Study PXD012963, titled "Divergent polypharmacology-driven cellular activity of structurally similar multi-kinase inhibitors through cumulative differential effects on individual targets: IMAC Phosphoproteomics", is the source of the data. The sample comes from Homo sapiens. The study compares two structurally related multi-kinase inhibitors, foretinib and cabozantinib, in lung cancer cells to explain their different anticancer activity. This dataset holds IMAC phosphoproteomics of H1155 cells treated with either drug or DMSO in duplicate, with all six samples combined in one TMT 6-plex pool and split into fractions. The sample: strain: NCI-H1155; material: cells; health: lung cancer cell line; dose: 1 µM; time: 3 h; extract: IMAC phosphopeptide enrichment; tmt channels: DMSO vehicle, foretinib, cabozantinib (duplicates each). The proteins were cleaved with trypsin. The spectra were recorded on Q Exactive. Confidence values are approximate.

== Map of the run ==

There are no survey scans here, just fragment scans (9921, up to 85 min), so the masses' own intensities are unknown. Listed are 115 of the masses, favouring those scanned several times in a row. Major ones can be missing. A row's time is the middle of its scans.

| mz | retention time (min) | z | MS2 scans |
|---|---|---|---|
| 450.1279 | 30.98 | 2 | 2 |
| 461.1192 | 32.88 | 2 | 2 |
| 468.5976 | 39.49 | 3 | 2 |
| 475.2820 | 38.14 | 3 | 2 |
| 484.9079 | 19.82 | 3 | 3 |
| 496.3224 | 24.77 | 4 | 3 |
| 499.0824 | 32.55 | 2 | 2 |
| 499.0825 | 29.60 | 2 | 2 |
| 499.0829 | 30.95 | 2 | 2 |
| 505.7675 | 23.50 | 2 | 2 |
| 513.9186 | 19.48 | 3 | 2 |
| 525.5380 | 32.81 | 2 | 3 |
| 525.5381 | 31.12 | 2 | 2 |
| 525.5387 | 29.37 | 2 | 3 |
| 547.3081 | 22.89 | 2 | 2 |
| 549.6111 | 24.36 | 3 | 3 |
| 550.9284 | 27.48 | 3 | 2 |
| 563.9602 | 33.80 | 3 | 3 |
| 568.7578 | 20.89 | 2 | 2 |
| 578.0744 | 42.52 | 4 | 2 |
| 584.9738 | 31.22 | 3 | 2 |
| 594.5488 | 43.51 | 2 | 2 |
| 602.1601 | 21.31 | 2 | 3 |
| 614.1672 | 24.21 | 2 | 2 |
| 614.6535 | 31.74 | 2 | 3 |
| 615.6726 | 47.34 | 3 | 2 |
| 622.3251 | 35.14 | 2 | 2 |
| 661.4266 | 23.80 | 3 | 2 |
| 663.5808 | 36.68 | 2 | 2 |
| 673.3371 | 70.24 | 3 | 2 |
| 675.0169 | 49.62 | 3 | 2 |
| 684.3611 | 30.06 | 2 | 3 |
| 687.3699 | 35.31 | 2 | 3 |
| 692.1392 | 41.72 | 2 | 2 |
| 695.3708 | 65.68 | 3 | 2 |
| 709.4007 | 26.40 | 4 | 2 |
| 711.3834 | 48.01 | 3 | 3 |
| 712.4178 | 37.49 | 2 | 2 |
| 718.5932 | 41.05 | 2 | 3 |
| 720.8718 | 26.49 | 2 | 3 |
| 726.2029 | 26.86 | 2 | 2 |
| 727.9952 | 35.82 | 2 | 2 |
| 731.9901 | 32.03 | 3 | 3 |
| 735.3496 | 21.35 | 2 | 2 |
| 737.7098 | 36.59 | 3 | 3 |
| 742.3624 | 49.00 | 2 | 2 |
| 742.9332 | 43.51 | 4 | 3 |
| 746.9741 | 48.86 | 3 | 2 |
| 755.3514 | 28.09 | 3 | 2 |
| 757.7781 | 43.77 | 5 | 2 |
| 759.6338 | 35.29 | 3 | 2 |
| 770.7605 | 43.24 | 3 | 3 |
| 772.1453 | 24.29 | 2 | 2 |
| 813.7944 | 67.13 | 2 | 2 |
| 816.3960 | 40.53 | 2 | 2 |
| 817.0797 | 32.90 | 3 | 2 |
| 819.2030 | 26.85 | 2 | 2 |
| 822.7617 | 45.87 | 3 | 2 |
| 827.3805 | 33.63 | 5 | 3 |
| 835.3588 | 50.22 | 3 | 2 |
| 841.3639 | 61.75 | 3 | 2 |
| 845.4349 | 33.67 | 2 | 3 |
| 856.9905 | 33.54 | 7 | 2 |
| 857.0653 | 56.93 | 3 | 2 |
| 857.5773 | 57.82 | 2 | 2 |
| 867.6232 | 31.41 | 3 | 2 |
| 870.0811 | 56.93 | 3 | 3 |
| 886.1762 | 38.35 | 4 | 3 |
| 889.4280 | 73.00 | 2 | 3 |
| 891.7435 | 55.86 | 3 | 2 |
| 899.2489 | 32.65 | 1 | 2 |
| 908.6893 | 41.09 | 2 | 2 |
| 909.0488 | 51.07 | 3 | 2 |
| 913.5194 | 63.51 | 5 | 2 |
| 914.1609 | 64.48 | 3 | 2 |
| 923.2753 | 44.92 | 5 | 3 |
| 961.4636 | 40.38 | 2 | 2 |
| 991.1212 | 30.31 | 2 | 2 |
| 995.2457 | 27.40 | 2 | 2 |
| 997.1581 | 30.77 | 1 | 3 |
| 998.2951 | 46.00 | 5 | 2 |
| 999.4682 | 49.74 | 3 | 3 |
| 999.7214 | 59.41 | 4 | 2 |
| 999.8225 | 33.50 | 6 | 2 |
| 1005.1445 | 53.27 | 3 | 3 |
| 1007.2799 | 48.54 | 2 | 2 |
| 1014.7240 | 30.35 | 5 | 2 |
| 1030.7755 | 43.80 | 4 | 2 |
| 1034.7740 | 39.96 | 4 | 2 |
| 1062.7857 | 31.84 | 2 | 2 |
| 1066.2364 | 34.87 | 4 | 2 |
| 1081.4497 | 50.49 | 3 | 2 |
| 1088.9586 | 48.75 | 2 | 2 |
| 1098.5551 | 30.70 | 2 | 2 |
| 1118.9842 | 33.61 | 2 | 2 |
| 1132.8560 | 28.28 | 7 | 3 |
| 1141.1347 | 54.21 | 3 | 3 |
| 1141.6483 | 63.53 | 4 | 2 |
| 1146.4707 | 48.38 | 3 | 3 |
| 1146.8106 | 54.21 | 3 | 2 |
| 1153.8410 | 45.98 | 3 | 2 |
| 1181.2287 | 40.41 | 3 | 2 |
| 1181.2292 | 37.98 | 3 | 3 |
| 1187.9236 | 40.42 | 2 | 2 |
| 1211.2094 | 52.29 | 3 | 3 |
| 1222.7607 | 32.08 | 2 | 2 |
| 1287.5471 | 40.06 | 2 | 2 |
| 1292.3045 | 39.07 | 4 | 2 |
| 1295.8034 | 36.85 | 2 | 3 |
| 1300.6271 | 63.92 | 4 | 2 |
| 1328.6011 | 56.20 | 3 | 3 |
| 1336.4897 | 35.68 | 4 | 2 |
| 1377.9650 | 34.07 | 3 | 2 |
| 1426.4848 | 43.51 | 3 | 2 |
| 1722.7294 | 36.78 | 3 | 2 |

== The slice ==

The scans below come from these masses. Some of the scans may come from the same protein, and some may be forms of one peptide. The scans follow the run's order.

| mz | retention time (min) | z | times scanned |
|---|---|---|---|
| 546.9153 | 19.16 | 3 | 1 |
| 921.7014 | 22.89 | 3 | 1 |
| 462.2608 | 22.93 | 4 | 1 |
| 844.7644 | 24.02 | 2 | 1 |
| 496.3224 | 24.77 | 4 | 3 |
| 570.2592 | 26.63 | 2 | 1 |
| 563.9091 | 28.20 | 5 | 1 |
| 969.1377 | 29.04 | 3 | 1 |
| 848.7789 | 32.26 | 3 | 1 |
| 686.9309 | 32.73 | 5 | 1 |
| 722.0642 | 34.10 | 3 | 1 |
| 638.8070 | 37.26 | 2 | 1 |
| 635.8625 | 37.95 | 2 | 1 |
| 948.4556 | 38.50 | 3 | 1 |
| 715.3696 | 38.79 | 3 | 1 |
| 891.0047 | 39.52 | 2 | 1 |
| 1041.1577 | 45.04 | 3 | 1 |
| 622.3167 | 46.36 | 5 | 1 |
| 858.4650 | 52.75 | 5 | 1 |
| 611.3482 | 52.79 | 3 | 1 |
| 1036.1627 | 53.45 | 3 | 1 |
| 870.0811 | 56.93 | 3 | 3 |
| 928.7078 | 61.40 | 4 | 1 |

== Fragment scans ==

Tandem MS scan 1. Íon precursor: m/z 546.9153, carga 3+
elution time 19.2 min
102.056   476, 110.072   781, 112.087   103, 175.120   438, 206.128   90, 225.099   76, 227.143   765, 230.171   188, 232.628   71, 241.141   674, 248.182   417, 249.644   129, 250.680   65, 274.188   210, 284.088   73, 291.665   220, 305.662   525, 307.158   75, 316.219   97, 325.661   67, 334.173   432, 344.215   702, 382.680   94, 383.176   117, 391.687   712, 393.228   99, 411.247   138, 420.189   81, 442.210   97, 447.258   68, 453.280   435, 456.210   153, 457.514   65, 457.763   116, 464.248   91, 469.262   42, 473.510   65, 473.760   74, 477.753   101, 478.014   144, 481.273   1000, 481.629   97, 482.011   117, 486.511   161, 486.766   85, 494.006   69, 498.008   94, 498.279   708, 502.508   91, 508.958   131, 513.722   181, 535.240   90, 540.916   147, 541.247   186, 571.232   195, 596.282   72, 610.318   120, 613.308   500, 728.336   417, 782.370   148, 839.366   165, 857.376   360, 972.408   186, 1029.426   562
Peak labels: y1 (175.120) | y2 (274.188) | y3 (411.247) | y3++ (206.128) | y4 (498.279) | y4++ (249.644) | y5 (613.308) | y5++ (307.158) | y6 (728.336) | y7 (857.376) | y8 (972.408) | y9 (1029.426) | b1 (344.215) | b2 (481.273) | b2++ (241.141) | b3 (610.318) | b3++ (305.662) | b4++ (334.173) | b5 (782.370) | b5++ (391.687) | b6++ (456.210) | b7++ (513.722) | b8++ (571.232) | y5-NH3 (596.282) | y7-H2O (839.366) | y7-H2O++ (420.189) | b2-NH3 (464.248) | b2-NH3++ (232.628) | b4-NH3++ (325.661) | b5-H2O++ (382.680) | b5-NH3++ (383.176) | a1 (316.219) | a2 (453.280) | precursor-H2O+++ (540.916) | precursor-NH3+++ (541.247) | internal-SH (225.099) | E immonium (102.056) | H immonium (110.072) | R-NH3 immonium (112.087) | intact tag (230.171)
Proposed sequence: (tmt)-NHEGDEDDSHVR (very high)
From: E3 ubiquitin-protein ligase CHIP (STUB1, Q9UNE7)

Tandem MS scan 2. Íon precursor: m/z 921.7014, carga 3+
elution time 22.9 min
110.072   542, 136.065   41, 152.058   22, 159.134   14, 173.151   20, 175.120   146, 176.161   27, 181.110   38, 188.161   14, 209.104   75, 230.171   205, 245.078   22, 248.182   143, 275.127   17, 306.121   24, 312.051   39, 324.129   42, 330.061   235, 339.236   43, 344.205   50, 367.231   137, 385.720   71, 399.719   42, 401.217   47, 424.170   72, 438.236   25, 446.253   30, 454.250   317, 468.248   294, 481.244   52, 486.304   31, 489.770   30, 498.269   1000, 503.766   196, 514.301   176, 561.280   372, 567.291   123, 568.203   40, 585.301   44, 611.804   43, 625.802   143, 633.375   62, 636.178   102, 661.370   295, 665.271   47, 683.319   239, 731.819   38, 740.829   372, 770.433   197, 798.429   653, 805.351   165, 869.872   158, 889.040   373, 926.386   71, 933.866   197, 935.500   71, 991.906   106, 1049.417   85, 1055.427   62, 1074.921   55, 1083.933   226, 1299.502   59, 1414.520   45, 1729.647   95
Peak labels: y1 (175.120) | y3 (401.217) | y4 (498.269) | y5 (665.271) | b1 (367.231) | b2 (514.301) | b3 (661.370) | b4 (798.429) | b4++ (399.719) | b5++ (468.248) | b6++ (503.766) | b7++ (561.280) | b8++ (625.802) | b9++ (683.319) | b10++ (740.829) | b11++ (805.351) | b12++ (869.872) | b14++ (991.906) | b15++ (1049.417) | y4-NH3 (481.244) | y5-H3PO4 (567.291) | y8-H3PO4 (926.386) | y9-H3PO4 (1055.427) | y9-H2O++ (568.203) | y11-H3PO4 (1299.502) | y12-H3PO4 (1414.520) | y15-H3PO4 (1729.647) | b10-H2O++ (731.819) | b16-H3PO4++ (1083.933) | a1 (339.236) | a2 (486.304) | a3 (633.375) | a4 (770.433) | internal-HA-CO (181.110) | internal-HA (209.104) | internal-DE (245.078) | internal-HH (275.127) | H immonium (110.072) | intact tag (230.171)
Proposed sequence: (tmt)-HFFHHADEDDEEEDDS(ph)PPER at M+1 (very high)
From: Inositol hexakisphosphate and diphosphoinositol-pentakisphosphate kinase 2 (PPIP5K2, O43314)

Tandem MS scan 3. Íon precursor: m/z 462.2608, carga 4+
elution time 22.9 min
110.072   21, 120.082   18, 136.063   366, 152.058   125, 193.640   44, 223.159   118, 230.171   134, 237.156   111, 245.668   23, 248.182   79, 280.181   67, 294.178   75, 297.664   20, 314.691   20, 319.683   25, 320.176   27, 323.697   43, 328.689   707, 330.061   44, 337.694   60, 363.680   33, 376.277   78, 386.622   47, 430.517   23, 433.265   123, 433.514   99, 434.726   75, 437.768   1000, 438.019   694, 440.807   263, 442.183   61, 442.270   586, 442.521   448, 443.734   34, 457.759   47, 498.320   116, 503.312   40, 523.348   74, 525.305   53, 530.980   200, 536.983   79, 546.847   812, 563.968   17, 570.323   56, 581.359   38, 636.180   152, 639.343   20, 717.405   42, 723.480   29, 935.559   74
Peak labels: y1 (376.277) | y2 (523.348) | y3++ (440.807) | y4++ (498.320) | y5++ (546.847) | b1++ (193.640) | b2++ (237.156) | b3++ (294.178) | y6-H3PO4++ (581.359) | b3-NH3 (570.323) | b4-H3PO4++ (328.689) | b6-H3PO4++ (434.726) | precursor-H3PO4++++ (437.768) | precursor-H2O++++ (457.759) | F immonium (120.082) | intact tag (230.171) | precursor-H3PO4++++ M+1 (438.019)
Proposed sequence: (tmt)-RSNS(ph)PDK(tmt)FK(tmt) (very high)
From: Coiled-coil domain-containing protein 6 (CCDC6, Q16204)

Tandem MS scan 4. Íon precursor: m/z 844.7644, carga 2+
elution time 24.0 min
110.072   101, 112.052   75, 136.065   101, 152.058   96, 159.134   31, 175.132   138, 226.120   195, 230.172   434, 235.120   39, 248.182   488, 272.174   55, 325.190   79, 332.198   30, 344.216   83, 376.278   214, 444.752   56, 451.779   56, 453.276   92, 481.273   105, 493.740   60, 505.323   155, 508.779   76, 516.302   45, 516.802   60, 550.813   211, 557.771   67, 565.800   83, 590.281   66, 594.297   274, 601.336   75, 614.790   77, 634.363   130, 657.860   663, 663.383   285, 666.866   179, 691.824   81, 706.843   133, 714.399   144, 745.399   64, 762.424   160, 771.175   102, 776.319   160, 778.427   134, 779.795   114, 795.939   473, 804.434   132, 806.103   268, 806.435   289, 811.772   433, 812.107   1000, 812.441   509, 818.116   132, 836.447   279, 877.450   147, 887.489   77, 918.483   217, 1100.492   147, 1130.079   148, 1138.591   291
Peak labels: none made
Proposed sequence: unassigned

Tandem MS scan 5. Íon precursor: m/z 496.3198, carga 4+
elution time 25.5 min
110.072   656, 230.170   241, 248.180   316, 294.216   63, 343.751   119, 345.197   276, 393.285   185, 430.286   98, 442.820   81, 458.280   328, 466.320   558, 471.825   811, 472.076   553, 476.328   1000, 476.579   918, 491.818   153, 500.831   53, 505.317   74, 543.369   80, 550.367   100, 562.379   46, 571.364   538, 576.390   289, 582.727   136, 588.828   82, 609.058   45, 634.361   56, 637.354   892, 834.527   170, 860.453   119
Peak labels: y4++ (466.320) | b1++ (294.216) | b2++ (343.751) | b3++ (393.285) | b4++ (442.820) | y5-H3PO4++ (500.831) | y6-H3PO4++ (550.367) | precursor-H3PO4++++ (471.825) | precursor-H2O++++ (491.818) | intact tag (230.170) | precursor-H3PO4++++ M+1 (472.076)
Proposed sequence: (tmt)-K(tmt)VVVS(ph)PTK(tmt)K(tmt) (very high)
From: Nucleolin (NCL, P19338)

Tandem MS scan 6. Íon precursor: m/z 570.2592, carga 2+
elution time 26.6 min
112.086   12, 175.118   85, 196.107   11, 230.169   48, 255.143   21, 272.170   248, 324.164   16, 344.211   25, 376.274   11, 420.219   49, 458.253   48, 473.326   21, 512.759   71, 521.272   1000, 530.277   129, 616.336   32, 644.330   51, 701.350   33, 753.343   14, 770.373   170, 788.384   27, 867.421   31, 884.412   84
Peak labels: y1 (175.118) | y2 (272.170) | b1 (344.211) | b2 (458.253) | b3 (644.330) | b4 (701.350) | y2-NH3 (255.143) | b5-H3PO4 (770.373) | b6-H3PO4 (867.421) | a3 (616.336) | precursor-H3PO4++ (521.272) | R-NH3 immonium (112.086) | intact tag (230.169)
Proposed sequence: (tmt)-NNWGS(ph)PR (very high)
From: Integrin alpha-7 (ITGA7, Q13683)

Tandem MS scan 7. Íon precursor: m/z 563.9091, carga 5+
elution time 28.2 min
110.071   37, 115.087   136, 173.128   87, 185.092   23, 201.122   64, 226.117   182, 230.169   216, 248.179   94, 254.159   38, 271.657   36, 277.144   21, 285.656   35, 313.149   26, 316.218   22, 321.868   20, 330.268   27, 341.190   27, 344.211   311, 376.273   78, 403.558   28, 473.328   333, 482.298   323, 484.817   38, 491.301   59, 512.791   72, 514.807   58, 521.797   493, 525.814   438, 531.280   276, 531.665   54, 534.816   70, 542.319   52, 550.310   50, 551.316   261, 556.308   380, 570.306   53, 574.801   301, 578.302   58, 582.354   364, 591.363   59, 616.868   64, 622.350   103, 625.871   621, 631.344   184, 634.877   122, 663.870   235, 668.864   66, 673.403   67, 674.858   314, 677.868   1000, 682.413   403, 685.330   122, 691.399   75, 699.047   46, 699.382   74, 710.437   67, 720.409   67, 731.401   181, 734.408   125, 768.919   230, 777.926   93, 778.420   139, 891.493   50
Peak labels: y1 (376.273) | y2 (473.328) | y7++ (531.280) | y8++ (574.801) | y9++ (631.344) | y10++ (674.858) | y11++ (731.401) | b1 (344.211) | b3 (570.306) | b4 (685.330) | b5++ (521.797) | b8++ (677.868) | b9++ (734.408) | b10++ (777.926) | y5-H3PO4 (710.437) | y7-H3PO4++ (482.298) | y8-H3PO4++ (525.814) | y9-H3PO4++ (582.354) | y10-H3PO4++ (625.871) | y11-H3PO4++ (682.413) | b5-H2O++ (512.791) | b6-H2O++ (556.308) | b8-H2O++ (668.864) | b10-H2O++ (768.919) | a1 (316.218) | internal-LS-CO (173.128) | internal-SP (185.092) | internal-LS (201.122) | internal-PQ (226.117) | internal-PR (254.159) | internal-SPQ (313.149) | internal-SPR (341.190) | internal-PEDK(tmt) (699.382) | intact tag (230.169)
Proposed sequence: (tmt)-NPEDK(tmt)SPQLSLSPRPAS(ph)PK(tmt) (high) / (tmt)-NPEDK(tmt)SPQLSLS(ph)PRPASPK(tmt) (very low)
From: Protein Wiz (WIZ, O95785)

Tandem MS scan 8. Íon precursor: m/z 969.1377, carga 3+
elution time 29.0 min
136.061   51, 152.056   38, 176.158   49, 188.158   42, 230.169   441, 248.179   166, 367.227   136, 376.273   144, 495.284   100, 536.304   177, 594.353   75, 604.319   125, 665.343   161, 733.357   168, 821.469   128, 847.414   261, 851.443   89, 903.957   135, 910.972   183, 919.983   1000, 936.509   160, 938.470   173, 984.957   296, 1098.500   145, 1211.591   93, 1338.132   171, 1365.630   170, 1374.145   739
Peak labels: y1 (376.273) | y2 (536.304) | y3 (665.343) | y5 (851.443) | y6 (938.470) | y7 (1098.500) | y8 (1211.591) | y14++ (984.957) | b1 (367.227) | b2 (495.284) | b3 (594.353) | b5 (821.469) | b6 (936.509) | b8++ (604.319) | b10++ (733.357) | b12++ (847.414) | b13++ (903.957) | intact tag (230.169)
Proposed sequence: (tmt)-HQVLNDRDEEVELC(cam)SSVEC(cam)K(tmt) at M+1 (very high)
From: Clustered mitochondria protein homolog (CLUH, O75153)

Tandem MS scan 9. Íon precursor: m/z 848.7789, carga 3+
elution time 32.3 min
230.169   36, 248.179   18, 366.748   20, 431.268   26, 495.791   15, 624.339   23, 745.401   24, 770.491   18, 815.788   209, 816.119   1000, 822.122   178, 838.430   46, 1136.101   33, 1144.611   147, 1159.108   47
Peak labels: y4++ (366.748) | y5++ (431.268) | y6++ (495.791) | y8++ (624.339) | y10++ (745.401) | y12++ (838.430) | b4-H3PO4 (770.491) | precursor-H3PO4+++ (815.788) | intact tag (230.169) | precursor-H3PO4+++ M+1 (816.119)
Proposed sequence: (tmt)-GGK(tmt)S(ph)GELEQEEERLSK(tmt) at M+1 (high)
From: Chromogranin-A (CHGA, P10645)

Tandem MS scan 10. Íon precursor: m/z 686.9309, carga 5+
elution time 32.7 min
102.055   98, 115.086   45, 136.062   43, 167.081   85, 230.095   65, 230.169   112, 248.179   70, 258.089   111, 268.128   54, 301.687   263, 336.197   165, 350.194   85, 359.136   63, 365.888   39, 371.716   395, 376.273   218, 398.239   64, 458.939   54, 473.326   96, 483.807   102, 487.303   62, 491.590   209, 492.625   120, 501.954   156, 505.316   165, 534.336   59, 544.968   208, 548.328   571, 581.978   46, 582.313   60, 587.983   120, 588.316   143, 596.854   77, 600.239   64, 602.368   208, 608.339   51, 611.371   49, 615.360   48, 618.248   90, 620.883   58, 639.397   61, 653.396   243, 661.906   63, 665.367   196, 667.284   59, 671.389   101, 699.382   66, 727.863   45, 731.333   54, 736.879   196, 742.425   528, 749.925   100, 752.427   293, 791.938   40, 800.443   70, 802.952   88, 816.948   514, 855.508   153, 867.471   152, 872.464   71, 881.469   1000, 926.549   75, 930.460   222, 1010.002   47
Peak labels: y1 (376.273) | y2 (505.316) | y3 (602.368) | y3++ (301.687) | b4++ (483.807) | b5++ (548.328) | b5+++ (365.888) | b6++ (596.854) | b6+++ (398.239) | b7++ (653.396) | b11++ (930.460) | y2-H2O (487.303) | y4-H3PO4 (671.389) | y4-H3PO4++ (336.197) | y5-H3PO4 (742.425) | y5-H3PO4++ (371.716) | y6-H3PO4 (855.508) | y7-H3PO4 (926.549) | y10-H3PO4++ (608.339) | y12-H3PO4++ (736.879) | b9-H3PO4++ (752.427) | b10-H3PO4++ (816.948) | b11-H3PO4++ (881.469) | b13-H3PO4++ (1010.002) | internal-PC(cam)-CO (230.095) | internal-PC(cam) (258.089) | internal-PC(cam)T (359.136) | internal-PC(cam)TSTA (618.248) | E immonium (102.055) | intact tag (230.169)
Proposed sequence: (tmt)-HIK(tmt)EEPLS(ph)EEEPC(cam)TSTAIAS(ph)PEK(tmt) at M+1 (very high)
From: Nucleolar protein 58 (NOP58, Q9Y2X3)

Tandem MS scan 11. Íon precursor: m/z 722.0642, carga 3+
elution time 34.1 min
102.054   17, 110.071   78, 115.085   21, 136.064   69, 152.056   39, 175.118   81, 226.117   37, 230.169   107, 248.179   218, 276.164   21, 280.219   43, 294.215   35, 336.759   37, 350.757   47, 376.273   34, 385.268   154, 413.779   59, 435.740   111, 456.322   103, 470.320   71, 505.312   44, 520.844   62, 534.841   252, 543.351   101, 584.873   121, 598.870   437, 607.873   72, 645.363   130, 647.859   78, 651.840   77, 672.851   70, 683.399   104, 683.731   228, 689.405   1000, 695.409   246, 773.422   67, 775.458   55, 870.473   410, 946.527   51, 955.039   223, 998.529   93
Peak labels: y1 (175.118) | y2 (276.164) | y6 (645.363) | y7 (773.422) | y8 (870.473) | y8++ (435.740) | y9 (998.529) | b1++ (294.215) | b2++ (350.757) | b7++ (647.859) | b3-H3PO4++ (385.268) | b4-H3PO4++ (413.779) | b5-H3PO4++ (470.320) | b6-H3PO4++ (534.841) | b7-H3PO4++ (598.870) | b11-H3PO4++ (775.458) | precursor-H3PO4+++ (689.405) | internal-QP (226.117) | E immonium (102.054) | intact tag (230.169)
Proposed sequence: (tmt)-K(tmt)LS(ph)GLEQPQGALQTR (very high)
From: WD repeat-containing protein 74 (WDR74, Q6RFH5)

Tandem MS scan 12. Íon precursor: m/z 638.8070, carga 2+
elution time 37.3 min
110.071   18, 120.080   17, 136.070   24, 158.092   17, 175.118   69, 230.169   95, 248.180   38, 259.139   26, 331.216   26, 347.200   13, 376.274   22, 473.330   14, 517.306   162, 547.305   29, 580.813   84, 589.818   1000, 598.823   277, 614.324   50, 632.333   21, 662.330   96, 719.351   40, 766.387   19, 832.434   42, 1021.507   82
Peak labels: y1 (175.118) | y3 (347.200) | y5 (517.306) | y6 (632.333) | b1 (331.216) | y1-NH3 (158.092) | y2-NH3 (259.139) | y6-H2O (614.324) | b3-H3PO4 (547.305) | b4-H3PO4 (662.330) | b5-H3PO4 (719.351) | b6-H3PO4 (832.434) | precursor-H3PO4++ (589.818) | F immonium (120.080) | intact tag (230.169)
Proposed sequence: (tmt)-TFS(ph)DGLATR (very high)
From: Pleckstrin homology-like domain family B member 1 (PHLDB1, Q86UU1)

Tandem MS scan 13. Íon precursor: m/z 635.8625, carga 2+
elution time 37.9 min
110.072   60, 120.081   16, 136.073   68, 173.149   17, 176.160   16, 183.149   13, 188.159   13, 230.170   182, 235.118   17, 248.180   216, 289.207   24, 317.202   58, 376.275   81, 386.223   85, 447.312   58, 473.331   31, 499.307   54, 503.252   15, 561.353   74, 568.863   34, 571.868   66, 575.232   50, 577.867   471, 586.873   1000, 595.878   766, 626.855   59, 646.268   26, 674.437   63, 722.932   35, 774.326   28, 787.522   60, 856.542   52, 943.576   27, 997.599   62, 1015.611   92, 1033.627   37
Peak labels: y1 (376.275) | y2 (447.312) | y3 (561.353) | y4 (674.437) | y5 (787.522) | b1 (317.202) | y6-H3PO4 (856.542) | b2-H3PO4 (386.223) | b3-H3PO4 (499.307) | a1 (289.207) | precursor-H3PO4++ (586.873) | precursor-H2O++ (626.855) | intact tag (230.170)
Proposed sequence: (tmt)-SS(ph)ILNAK(tmt) (low) / (tmt)-SS(ph)LLNAK(tmt) (low)
From: MORC family CW-type zinc finger protein 3 (MORC3, Q14149) (or a close relative)

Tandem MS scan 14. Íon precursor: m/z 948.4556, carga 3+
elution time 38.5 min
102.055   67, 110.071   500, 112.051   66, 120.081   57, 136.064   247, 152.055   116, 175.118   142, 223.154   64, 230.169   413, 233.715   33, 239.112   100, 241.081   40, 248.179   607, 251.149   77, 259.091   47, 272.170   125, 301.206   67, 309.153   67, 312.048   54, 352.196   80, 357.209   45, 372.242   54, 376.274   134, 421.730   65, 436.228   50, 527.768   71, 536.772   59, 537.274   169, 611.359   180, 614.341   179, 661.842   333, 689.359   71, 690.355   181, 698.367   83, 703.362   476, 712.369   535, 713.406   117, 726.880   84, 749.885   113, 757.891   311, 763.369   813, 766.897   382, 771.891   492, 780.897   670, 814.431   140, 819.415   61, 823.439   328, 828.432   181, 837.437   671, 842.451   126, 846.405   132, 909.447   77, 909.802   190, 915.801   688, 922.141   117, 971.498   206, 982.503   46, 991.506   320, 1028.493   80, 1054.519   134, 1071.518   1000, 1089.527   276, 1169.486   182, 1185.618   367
Peak labels: y1 (175.118) | y3 (436.228) | y4 (537.274) | y6 (763.369) | y9 (1169.486) | b1 (301.206) | b2 (372.242) | b4 (614.341) | b5 (713.406) | b6 (842.451) | b7 (971.498) | b9 (1185.618) | b10++ (661.842) | b11++ (712.369) | b12++ (780.897) | b13++ (837.437) | y7-H3PO4 (846.405) | y9-H3PO4 (1071.518) | b8-H2O (1054.519) | b11-H2O++ (703.362) | b12-H2O++ (771.891) | b13-H2O++ (828.432) | b16-H3PO4++ (991.506) | internal-LH-CO (223.154) | internal-HT (239.112) | internal-EE-H2O (241.081) | internal-LH (251.149) | internal-EE (259.091) | internal-TLH (352.196) | E immonium (102.055) | H immonium (110.071) | F immonium (120.081) | intact tag (230.169)
Proposed sequence: (tmt)-AANQVEETLHTHLPQT(ph)PETNFR at M+1 (very high)
From: Zinc finger MYM-type protein 4 (ZMYM4, Q5VZL5)

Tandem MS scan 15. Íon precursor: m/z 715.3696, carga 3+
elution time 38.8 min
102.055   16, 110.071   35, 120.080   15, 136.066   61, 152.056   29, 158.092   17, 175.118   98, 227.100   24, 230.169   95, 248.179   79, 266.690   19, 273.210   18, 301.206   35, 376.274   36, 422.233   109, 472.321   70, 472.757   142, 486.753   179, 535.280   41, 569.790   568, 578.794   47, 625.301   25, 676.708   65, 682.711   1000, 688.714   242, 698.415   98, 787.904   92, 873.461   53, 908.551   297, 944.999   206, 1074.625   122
Peak labels: y1 (175.118) | y4 (472.321) | y6 (698.415) | y8 (908.551) | b1 (301.206) | b7++ (422.233) | b8++ (486.753) | b9++ (535.280) | y1-NH3 (158.092) | y10-H3PO4 (1074.625) | y17-H3PO4++ (873.461) | b10-H3PO4++ (569.790) | b14-H3PO4++ (787.904) | a1 (273.210) | precursor-H3PO4+++ (682.711) | internal-EP (227.100) | E immonium (102.055) | intact tag (230.169)
Proposed sequence: (tmt)-AAGGNSREPS(ph)PLPELALR (high)
From: T-box transcription factor TBX2 (TBX2, Q13207)

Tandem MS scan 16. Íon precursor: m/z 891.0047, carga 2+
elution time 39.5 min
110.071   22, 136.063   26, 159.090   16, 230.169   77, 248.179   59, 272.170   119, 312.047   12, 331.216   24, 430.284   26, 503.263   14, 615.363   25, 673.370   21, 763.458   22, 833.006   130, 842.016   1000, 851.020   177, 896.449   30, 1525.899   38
Peak labels: y2 (272.170) | b1 (331.216) | b2 (430.284) | b4 (615.363) | precursor-H3PO4++ (842.016) | intact tag (230.169)
Proposed sequence: (tmt)-TVANLLSGK(tmt)S(ph)PR (moderate) / (tmt)-TVANLLS(ph)GK(tmt)SPR (very low)
From: Treacle protein (TCOF1, Q13428)

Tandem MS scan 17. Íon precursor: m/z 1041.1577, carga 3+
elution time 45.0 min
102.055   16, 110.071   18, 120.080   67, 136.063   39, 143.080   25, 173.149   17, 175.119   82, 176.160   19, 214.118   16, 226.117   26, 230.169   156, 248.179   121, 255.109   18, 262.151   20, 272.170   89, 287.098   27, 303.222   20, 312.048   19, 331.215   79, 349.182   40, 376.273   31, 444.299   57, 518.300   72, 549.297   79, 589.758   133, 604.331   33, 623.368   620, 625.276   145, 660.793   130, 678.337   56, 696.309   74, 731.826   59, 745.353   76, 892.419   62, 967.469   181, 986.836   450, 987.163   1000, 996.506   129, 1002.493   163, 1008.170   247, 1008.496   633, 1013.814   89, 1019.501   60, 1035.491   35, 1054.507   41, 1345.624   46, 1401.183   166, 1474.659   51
Peak labels: y1 (175.119) | y2 (262.151) | y3 (349.182) | y5 (549.297) | y6 (678.337) | y7++ (518.300) | y9++ (623.368) | b1 (331.215) | b2 (444.299) | b3 (604.331) | b6 (967.469) | b7 (1054.507) | b10 (1345.624) | b11 (1474.659) | a1 (303.222) | precursor-H3PO4+++ (1008.170) | E immonium (102.055) | F immonium (120.080) | intact tag (230.169) | precursor-H3PO4+++ M+1 (1008.496)
Proposed sequence: (tmt)-TIC(cam)TFDSSGFESM(ox)S(ph)PIK(tmt)ETVSSR at M+1 (high) / (tmt)-TIC(cam)TFDSSGFES(ph)M(ox)SPIK(tmt)ETVSSR at M+1 (very low)
From: Cell division cycle-associated protein 2 (CDCA2, Q69YH5)

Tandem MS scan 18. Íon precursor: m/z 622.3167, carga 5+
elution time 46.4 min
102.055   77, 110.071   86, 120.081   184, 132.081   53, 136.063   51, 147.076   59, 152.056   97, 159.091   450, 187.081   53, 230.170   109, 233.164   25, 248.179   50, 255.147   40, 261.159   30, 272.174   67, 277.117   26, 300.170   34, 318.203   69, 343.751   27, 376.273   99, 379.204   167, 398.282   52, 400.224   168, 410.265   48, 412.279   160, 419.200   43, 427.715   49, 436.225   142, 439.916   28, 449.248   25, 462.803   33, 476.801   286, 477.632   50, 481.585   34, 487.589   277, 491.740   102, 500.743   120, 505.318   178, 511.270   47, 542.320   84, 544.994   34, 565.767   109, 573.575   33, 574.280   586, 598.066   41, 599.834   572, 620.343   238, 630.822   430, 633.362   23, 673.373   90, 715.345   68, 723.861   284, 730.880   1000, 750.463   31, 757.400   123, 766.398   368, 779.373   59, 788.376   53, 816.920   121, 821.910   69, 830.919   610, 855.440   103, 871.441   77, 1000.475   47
Peak labels: y1 (376.273) | y2 (505.318) | y3 (620.343) | y4 (757.400) | y4++ (379.204) | y5 (871.441) | y5++ (436.225) | y6++ (500.743) | y7++ (574.280) | y8++ (630.822) | y9++ (723.861) | y10++ (788.376) | b2++ (343.751) | b3++ (412.279) | b4++ (476.801) | b4+++ (318.203) | b5++ (542.320) | b6++ (599.834) | b6+++ (400.224) | b7++ (673.373) | b7+++ (449.248) | b8++ (730.880) | b8+++ (487.589) | b9++ (766.398) | b9+++ (511.270) | b10++ (830.919) | y5-NH3++ (427.715) | y6-H2O++ (491.740) | y7-NH3++ (565.767) | y9-NH3++ (715.345) | y10-H2O++ (779.373) | b10-H2O++ (821.910) | internal-LF-CO (233.164) | internal-LF (261.159) | internal-WL-CO (272.174) | internal-FE (277.117) | internal-WL (300.170) | E immonium (102.055) | H immonium (110.071) | F immonium (120.081) | W immonium (159.091) | intact tag (230.170)
Proposed sequence: (tmt)-VK(tmt)HEMDFDAEWLFENHDEK(tmt) at M+1 (very high)
From: Activity-dependent neuroprotector homeobox protein (ADNP, Q9H2P0)

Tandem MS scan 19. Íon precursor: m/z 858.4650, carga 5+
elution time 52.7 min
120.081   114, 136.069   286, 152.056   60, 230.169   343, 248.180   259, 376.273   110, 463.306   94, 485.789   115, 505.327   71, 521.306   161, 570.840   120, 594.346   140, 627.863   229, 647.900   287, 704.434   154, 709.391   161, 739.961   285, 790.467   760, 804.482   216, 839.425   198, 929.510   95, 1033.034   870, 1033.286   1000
Peak labels: y1 (376.273) | y2 (463.306) | y3 (594.346) | y5 (790.467) | y7++ (647.900) | y8++ (704.434) | y9++ (739.961) | y10++ (804.482) | b4++ (485.789) | b5++ (521.306) | b6++ (570.840) | b7++ (627.863) | b8++ (709.391) | F immonium (120.081) | intact tag (230.169)
Proposed sequence: (tmt)-GK(tmt)YYAVNYPLRDGIDDESYEAIFK(tmt)PVMSK(tmt) at M+3 (high)
From: Histone deacetylase 1 (HDAC1, Q13547)

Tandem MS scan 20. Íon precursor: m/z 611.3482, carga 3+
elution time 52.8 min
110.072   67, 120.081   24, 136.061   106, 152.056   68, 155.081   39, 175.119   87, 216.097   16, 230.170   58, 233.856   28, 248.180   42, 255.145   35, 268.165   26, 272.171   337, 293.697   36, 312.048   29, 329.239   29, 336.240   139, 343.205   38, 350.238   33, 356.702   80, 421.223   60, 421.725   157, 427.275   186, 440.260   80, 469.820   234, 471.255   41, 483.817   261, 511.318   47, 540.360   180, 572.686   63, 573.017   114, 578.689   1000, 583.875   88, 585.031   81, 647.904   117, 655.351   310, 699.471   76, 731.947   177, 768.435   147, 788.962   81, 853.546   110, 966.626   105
Peak labels: y1 (175.119) | y2 (272.171) | b3++ (293.697) | b4 (699.471) | b4++ (350.238) | b6 (853.546) | b6++ (427.275) | b7 (966.626) | b7++ (483.817) | b8++ (540.360) | b9++ (583.875) | b10++ (647.904) | y2-NH3 (255.145) | y4-H3PO4 (440.260) | y6-H3PO4 (655.351) | y7-H3PO4 (768.435) | b12-H3PO4++ (731.947) | precursor-H3PO4+++ (578.689) | internal-PG (155.081) | internal-SQ (216.097) | internal-LPG (268.165) | intact tag (230.170)
Proposed sequence: (tmt)-RLSLPGLLSQVS(ph)PR (very high)
From: Alsin (ALS2, Q96Q42)

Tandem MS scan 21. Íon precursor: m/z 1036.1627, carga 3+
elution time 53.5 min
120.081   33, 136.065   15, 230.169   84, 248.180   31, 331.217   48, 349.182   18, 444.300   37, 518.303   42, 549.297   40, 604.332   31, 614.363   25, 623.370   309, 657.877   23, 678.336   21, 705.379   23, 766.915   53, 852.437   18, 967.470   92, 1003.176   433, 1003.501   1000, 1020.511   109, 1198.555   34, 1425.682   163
Peak labels: y3 (349.182) | y5 (549.297) | y6 (678.336) | y7++ (518.303) | y9++ (623.370) | b1 (331.217) | b2 (444.300) | b3 (604.332) | b4 (705.379) | b5 (852.437) | b6 (967.470) | b9 (1198.555) | y9-H2O++ (614.363) | y10-H3PO4++ (657.877) | y12-H3PO4++ (766.915) | y17-H3PO4++ (1020.511) | F immonium (120.081) | intact tag (230.169)
Proposed sequence: (tmt)-TIC(cam)TFDSSGFESMS(ph)PIK(tmt)ETVSSR at M+2 (high)
From: Cell division cycle-associated protein 2 (CDCA2, Q69YH5)

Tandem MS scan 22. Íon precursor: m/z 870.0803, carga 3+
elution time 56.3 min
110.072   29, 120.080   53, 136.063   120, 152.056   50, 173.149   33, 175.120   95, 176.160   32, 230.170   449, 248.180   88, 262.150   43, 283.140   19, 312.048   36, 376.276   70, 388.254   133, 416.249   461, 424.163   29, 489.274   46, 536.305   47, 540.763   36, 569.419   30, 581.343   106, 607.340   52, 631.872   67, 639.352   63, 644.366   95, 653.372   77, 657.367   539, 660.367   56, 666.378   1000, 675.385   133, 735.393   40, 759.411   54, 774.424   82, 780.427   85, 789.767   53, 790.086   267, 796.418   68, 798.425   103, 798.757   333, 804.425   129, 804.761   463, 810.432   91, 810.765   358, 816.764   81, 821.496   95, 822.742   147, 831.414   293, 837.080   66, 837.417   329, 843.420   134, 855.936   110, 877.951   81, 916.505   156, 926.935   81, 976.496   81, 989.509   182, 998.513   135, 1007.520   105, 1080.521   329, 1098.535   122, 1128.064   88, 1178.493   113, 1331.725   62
Peak labels: y1 (175.120) | y2 (262.150) | y4 (489.274) | y6 (657.367) | y10 (1178.493) | b1 (416.249) | b3 (660.367) | b5 (804.425) | b6++ (581.343) | b7++ (631.872) | y6-H2O (639.352) | y10-H3PO4 (1080.521) | y10-H3PO4++ (540.763) | b8-H3PO4 (1331.725) | b8-H3PO4++ (666.378) | b12-H3PO4++ (926.935) | a1 (388.254) | precursor-H3PO4+++ (837.080) | internal-PAN (283.140) | F immonium (120.080) | intact tag (230.170) | precursor-H3PO4+++ M+1 (837.417)
Proposed sequence: (tmt)-WPFSGK(tmt)TS(ph)PPC(cam)S(ph)PANLSR at M+1 (high)
From: Choline-phosphate cytidylyltransferase A (PCYT1A, P49585)

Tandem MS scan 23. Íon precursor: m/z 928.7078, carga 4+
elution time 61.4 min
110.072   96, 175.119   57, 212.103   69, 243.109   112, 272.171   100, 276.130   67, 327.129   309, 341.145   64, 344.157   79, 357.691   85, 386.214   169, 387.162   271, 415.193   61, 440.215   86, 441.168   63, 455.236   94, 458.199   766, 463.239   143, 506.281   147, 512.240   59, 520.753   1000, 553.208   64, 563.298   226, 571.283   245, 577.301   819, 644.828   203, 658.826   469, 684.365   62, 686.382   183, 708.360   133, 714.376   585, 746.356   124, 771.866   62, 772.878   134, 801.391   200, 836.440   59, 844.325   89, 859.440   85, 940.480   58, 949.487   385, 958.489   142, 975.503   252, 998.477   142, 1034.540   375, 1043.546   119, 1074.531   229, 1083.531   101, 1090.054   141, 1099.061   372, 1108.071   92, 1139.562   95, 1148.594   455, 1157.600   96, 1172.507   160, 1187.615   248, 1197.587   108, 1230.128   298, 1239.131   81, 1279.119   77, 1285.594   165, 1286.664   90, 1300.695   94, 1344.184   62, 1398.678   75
Peak labels: y1 (175.119) | y2 (272.171) | y8 (975.503) | y12++ (771.866) | y16++ (998.477) | y18++ (1083.531) | y20++ (1197.587) | y21++ (1279.119) | b2 (506.281) | b4 (714.376) | b4++ (357.691) | b6++ (463.239) | b7++ (520.753) | b8++ (577.301) | b9++ (658.826) | b10++ (708.360) | b11++ (772.878) | b12++ (801.391) | y14-H3PO4++ (836.440) | y16-H3PO4++ (949.487) | y18-H3PO4++ (1034.540) | y18-H2O++ (1074.531) | y19-H3PO4++ (1099.061) | y20-H3PO4++ (1148.594) | y21-H3PO4++ (1230.128) | y22-H3PO4++ (1286.664) | y23-H3PO4++ (1344.184) | b7-NH3++ (512.240) | b10-NH3 (1398.678) | a4 (686.382) | internal-PN (212.103) | internal-PND (327.129) | internal-PEN (341.145) | internal-PNDL (440.215) | H immonium (110.072)
Proposed sequence: (tmt)-FEAHPNDLYVEGLPENIPFRS(ph)PSWYGIPR at M+2 (very high)
From: General transcription factor II-I (GTF2I, P78347)

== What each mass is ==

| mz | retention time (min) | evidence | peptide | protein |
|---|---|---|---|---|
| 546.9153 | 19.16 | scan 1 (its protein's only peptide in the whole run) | (tmt)-NHEGDEDDSHVR | STUB1 (rests on one peptide) |
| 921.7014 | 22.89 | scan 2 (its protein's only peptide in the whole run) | (tmt)-HFFHHADEDDEEEDDS(ph)PPER at M+1 | PPIP5K2 (rests on one peptide) |
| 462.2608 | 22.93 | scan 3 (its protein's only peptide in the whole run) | (tmt)-RSNS(ph)PDK(tmt)FK(tmt) | CCDC6 (rests on one peptide) |
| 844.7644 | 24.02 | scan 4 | unassigned | - |
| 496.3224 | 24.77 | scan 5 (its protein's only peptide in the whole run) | (tmt)-K(tmt)VVVS(ph)PTK(tmt)K(tmt) | NCL (rests on one peptide) |
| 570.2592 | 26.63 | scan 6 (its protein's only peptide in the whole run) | (tmt)-NNWGS(ph)PR | ITGA7 (rests on one peptide) |
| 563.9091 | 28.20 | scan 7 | (tmt)-NPEDK(tmt)SPQLSLSPRPAS(ph)PK(tmt) (site uncertain) | WIZ |
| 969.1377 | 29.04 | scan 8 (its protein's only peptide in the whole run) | (tmt)-HQVLNDRDEEVELC(cam)SSVEC(cam)K(tmt) at M+1 | CLUH (rests on one peptide) |
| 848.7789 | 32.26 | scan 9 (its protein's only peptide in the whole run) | (tmt)-GGK(tmt)S(ph)GELEQEEERLSK(tmt) at M+1 | CHGA (rests on one peptide) |
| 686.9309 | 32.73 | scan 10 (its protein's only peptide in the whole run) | (tmt)-HIK(tmt)EEPLS(ph)EEEPC(cam)TSTAIAS(ph)PEK(tmt) at M+1 | NOP58 (rests on one peptide) |
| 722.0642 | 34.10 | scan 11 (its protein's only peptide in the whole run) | (tmt)-K(tmt)LS(ph)GLEQPQGALQTR | WDR74 (rests on one peptide) |
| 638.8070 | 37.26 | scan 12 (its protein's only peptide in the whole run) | (tmt)-TFS(ph)DGLATR | PHLDB1 (rests on one peptide) |
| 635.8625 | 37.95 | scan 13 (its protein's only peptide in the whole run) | (tmt)-SS(ph)ILNAK(tmt) (I or L uncertain) | MORC3 (or a close relative) (rests on one peptide) |
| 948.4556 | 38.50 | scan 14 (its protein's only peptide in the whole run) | (tmt)-AANQVEETLHTHLPQT(ph)PETNFR at M+1 | ZMYM4 (rests on one peptide) |
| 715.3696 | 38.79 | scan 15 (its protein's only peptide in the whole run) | (tmt)-AAGGNSREPS(ph)PLPELALR | TBX2 (rests on one peptide) |
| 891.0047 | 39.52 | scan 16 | (tmt)-TVANLLSGK(tmt)S(ph)PR (site uncertain) | TCOF1 |
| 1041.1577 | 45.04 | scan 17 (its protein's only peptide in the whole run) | (tmt)-TIC(cam)TFDSSGFESM(ox)S(ph)PIK(tmt)ETVSSR at M+1 (site uncertain) | CDCA2 (rests on one peptide) |
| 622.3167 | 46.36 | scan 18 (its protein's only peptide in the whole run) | (tmt)-VK(tmt)HEMDFDAEWLFENHDEK(tmt) at M+1 | ADNP (rests on one peptide) |
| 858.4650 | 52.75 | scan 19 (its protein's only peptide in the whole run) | (tmt)-GK(tmt)YYAVNYPLRDGIDDESYEAIFK(tmt)PVMSK(tmt) at M+3 | HDAC1 (rests on one peptide) |
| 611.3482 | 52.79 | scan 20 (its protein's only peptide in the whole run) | (tmt)-RLSLPGLLSQVS(ph)PR | ALS2 (rests on one peptide) |
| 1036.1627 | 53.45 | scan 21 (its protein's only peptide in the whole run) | (tmt)-TIC(cam)TFDSSGFESMS(ph)PIK(tmt)ETVSSR at M+2 | CDCA2 (rests on one peptide) |
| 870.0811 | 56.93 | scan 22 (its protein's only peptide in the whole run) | (tmt)-WPFSGK(tmt)TS(ph)PPC(cam)S(ph)PANLSR at M+1 | PCYT1A (rests on one peptide) |
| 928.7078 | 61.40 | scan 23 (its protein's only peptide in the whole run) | (tmt)-FEAHPNDLYVEGLPENIPFRS(ph)PSWYGIPR at M+2 | GTF2I (rests on one peptide) |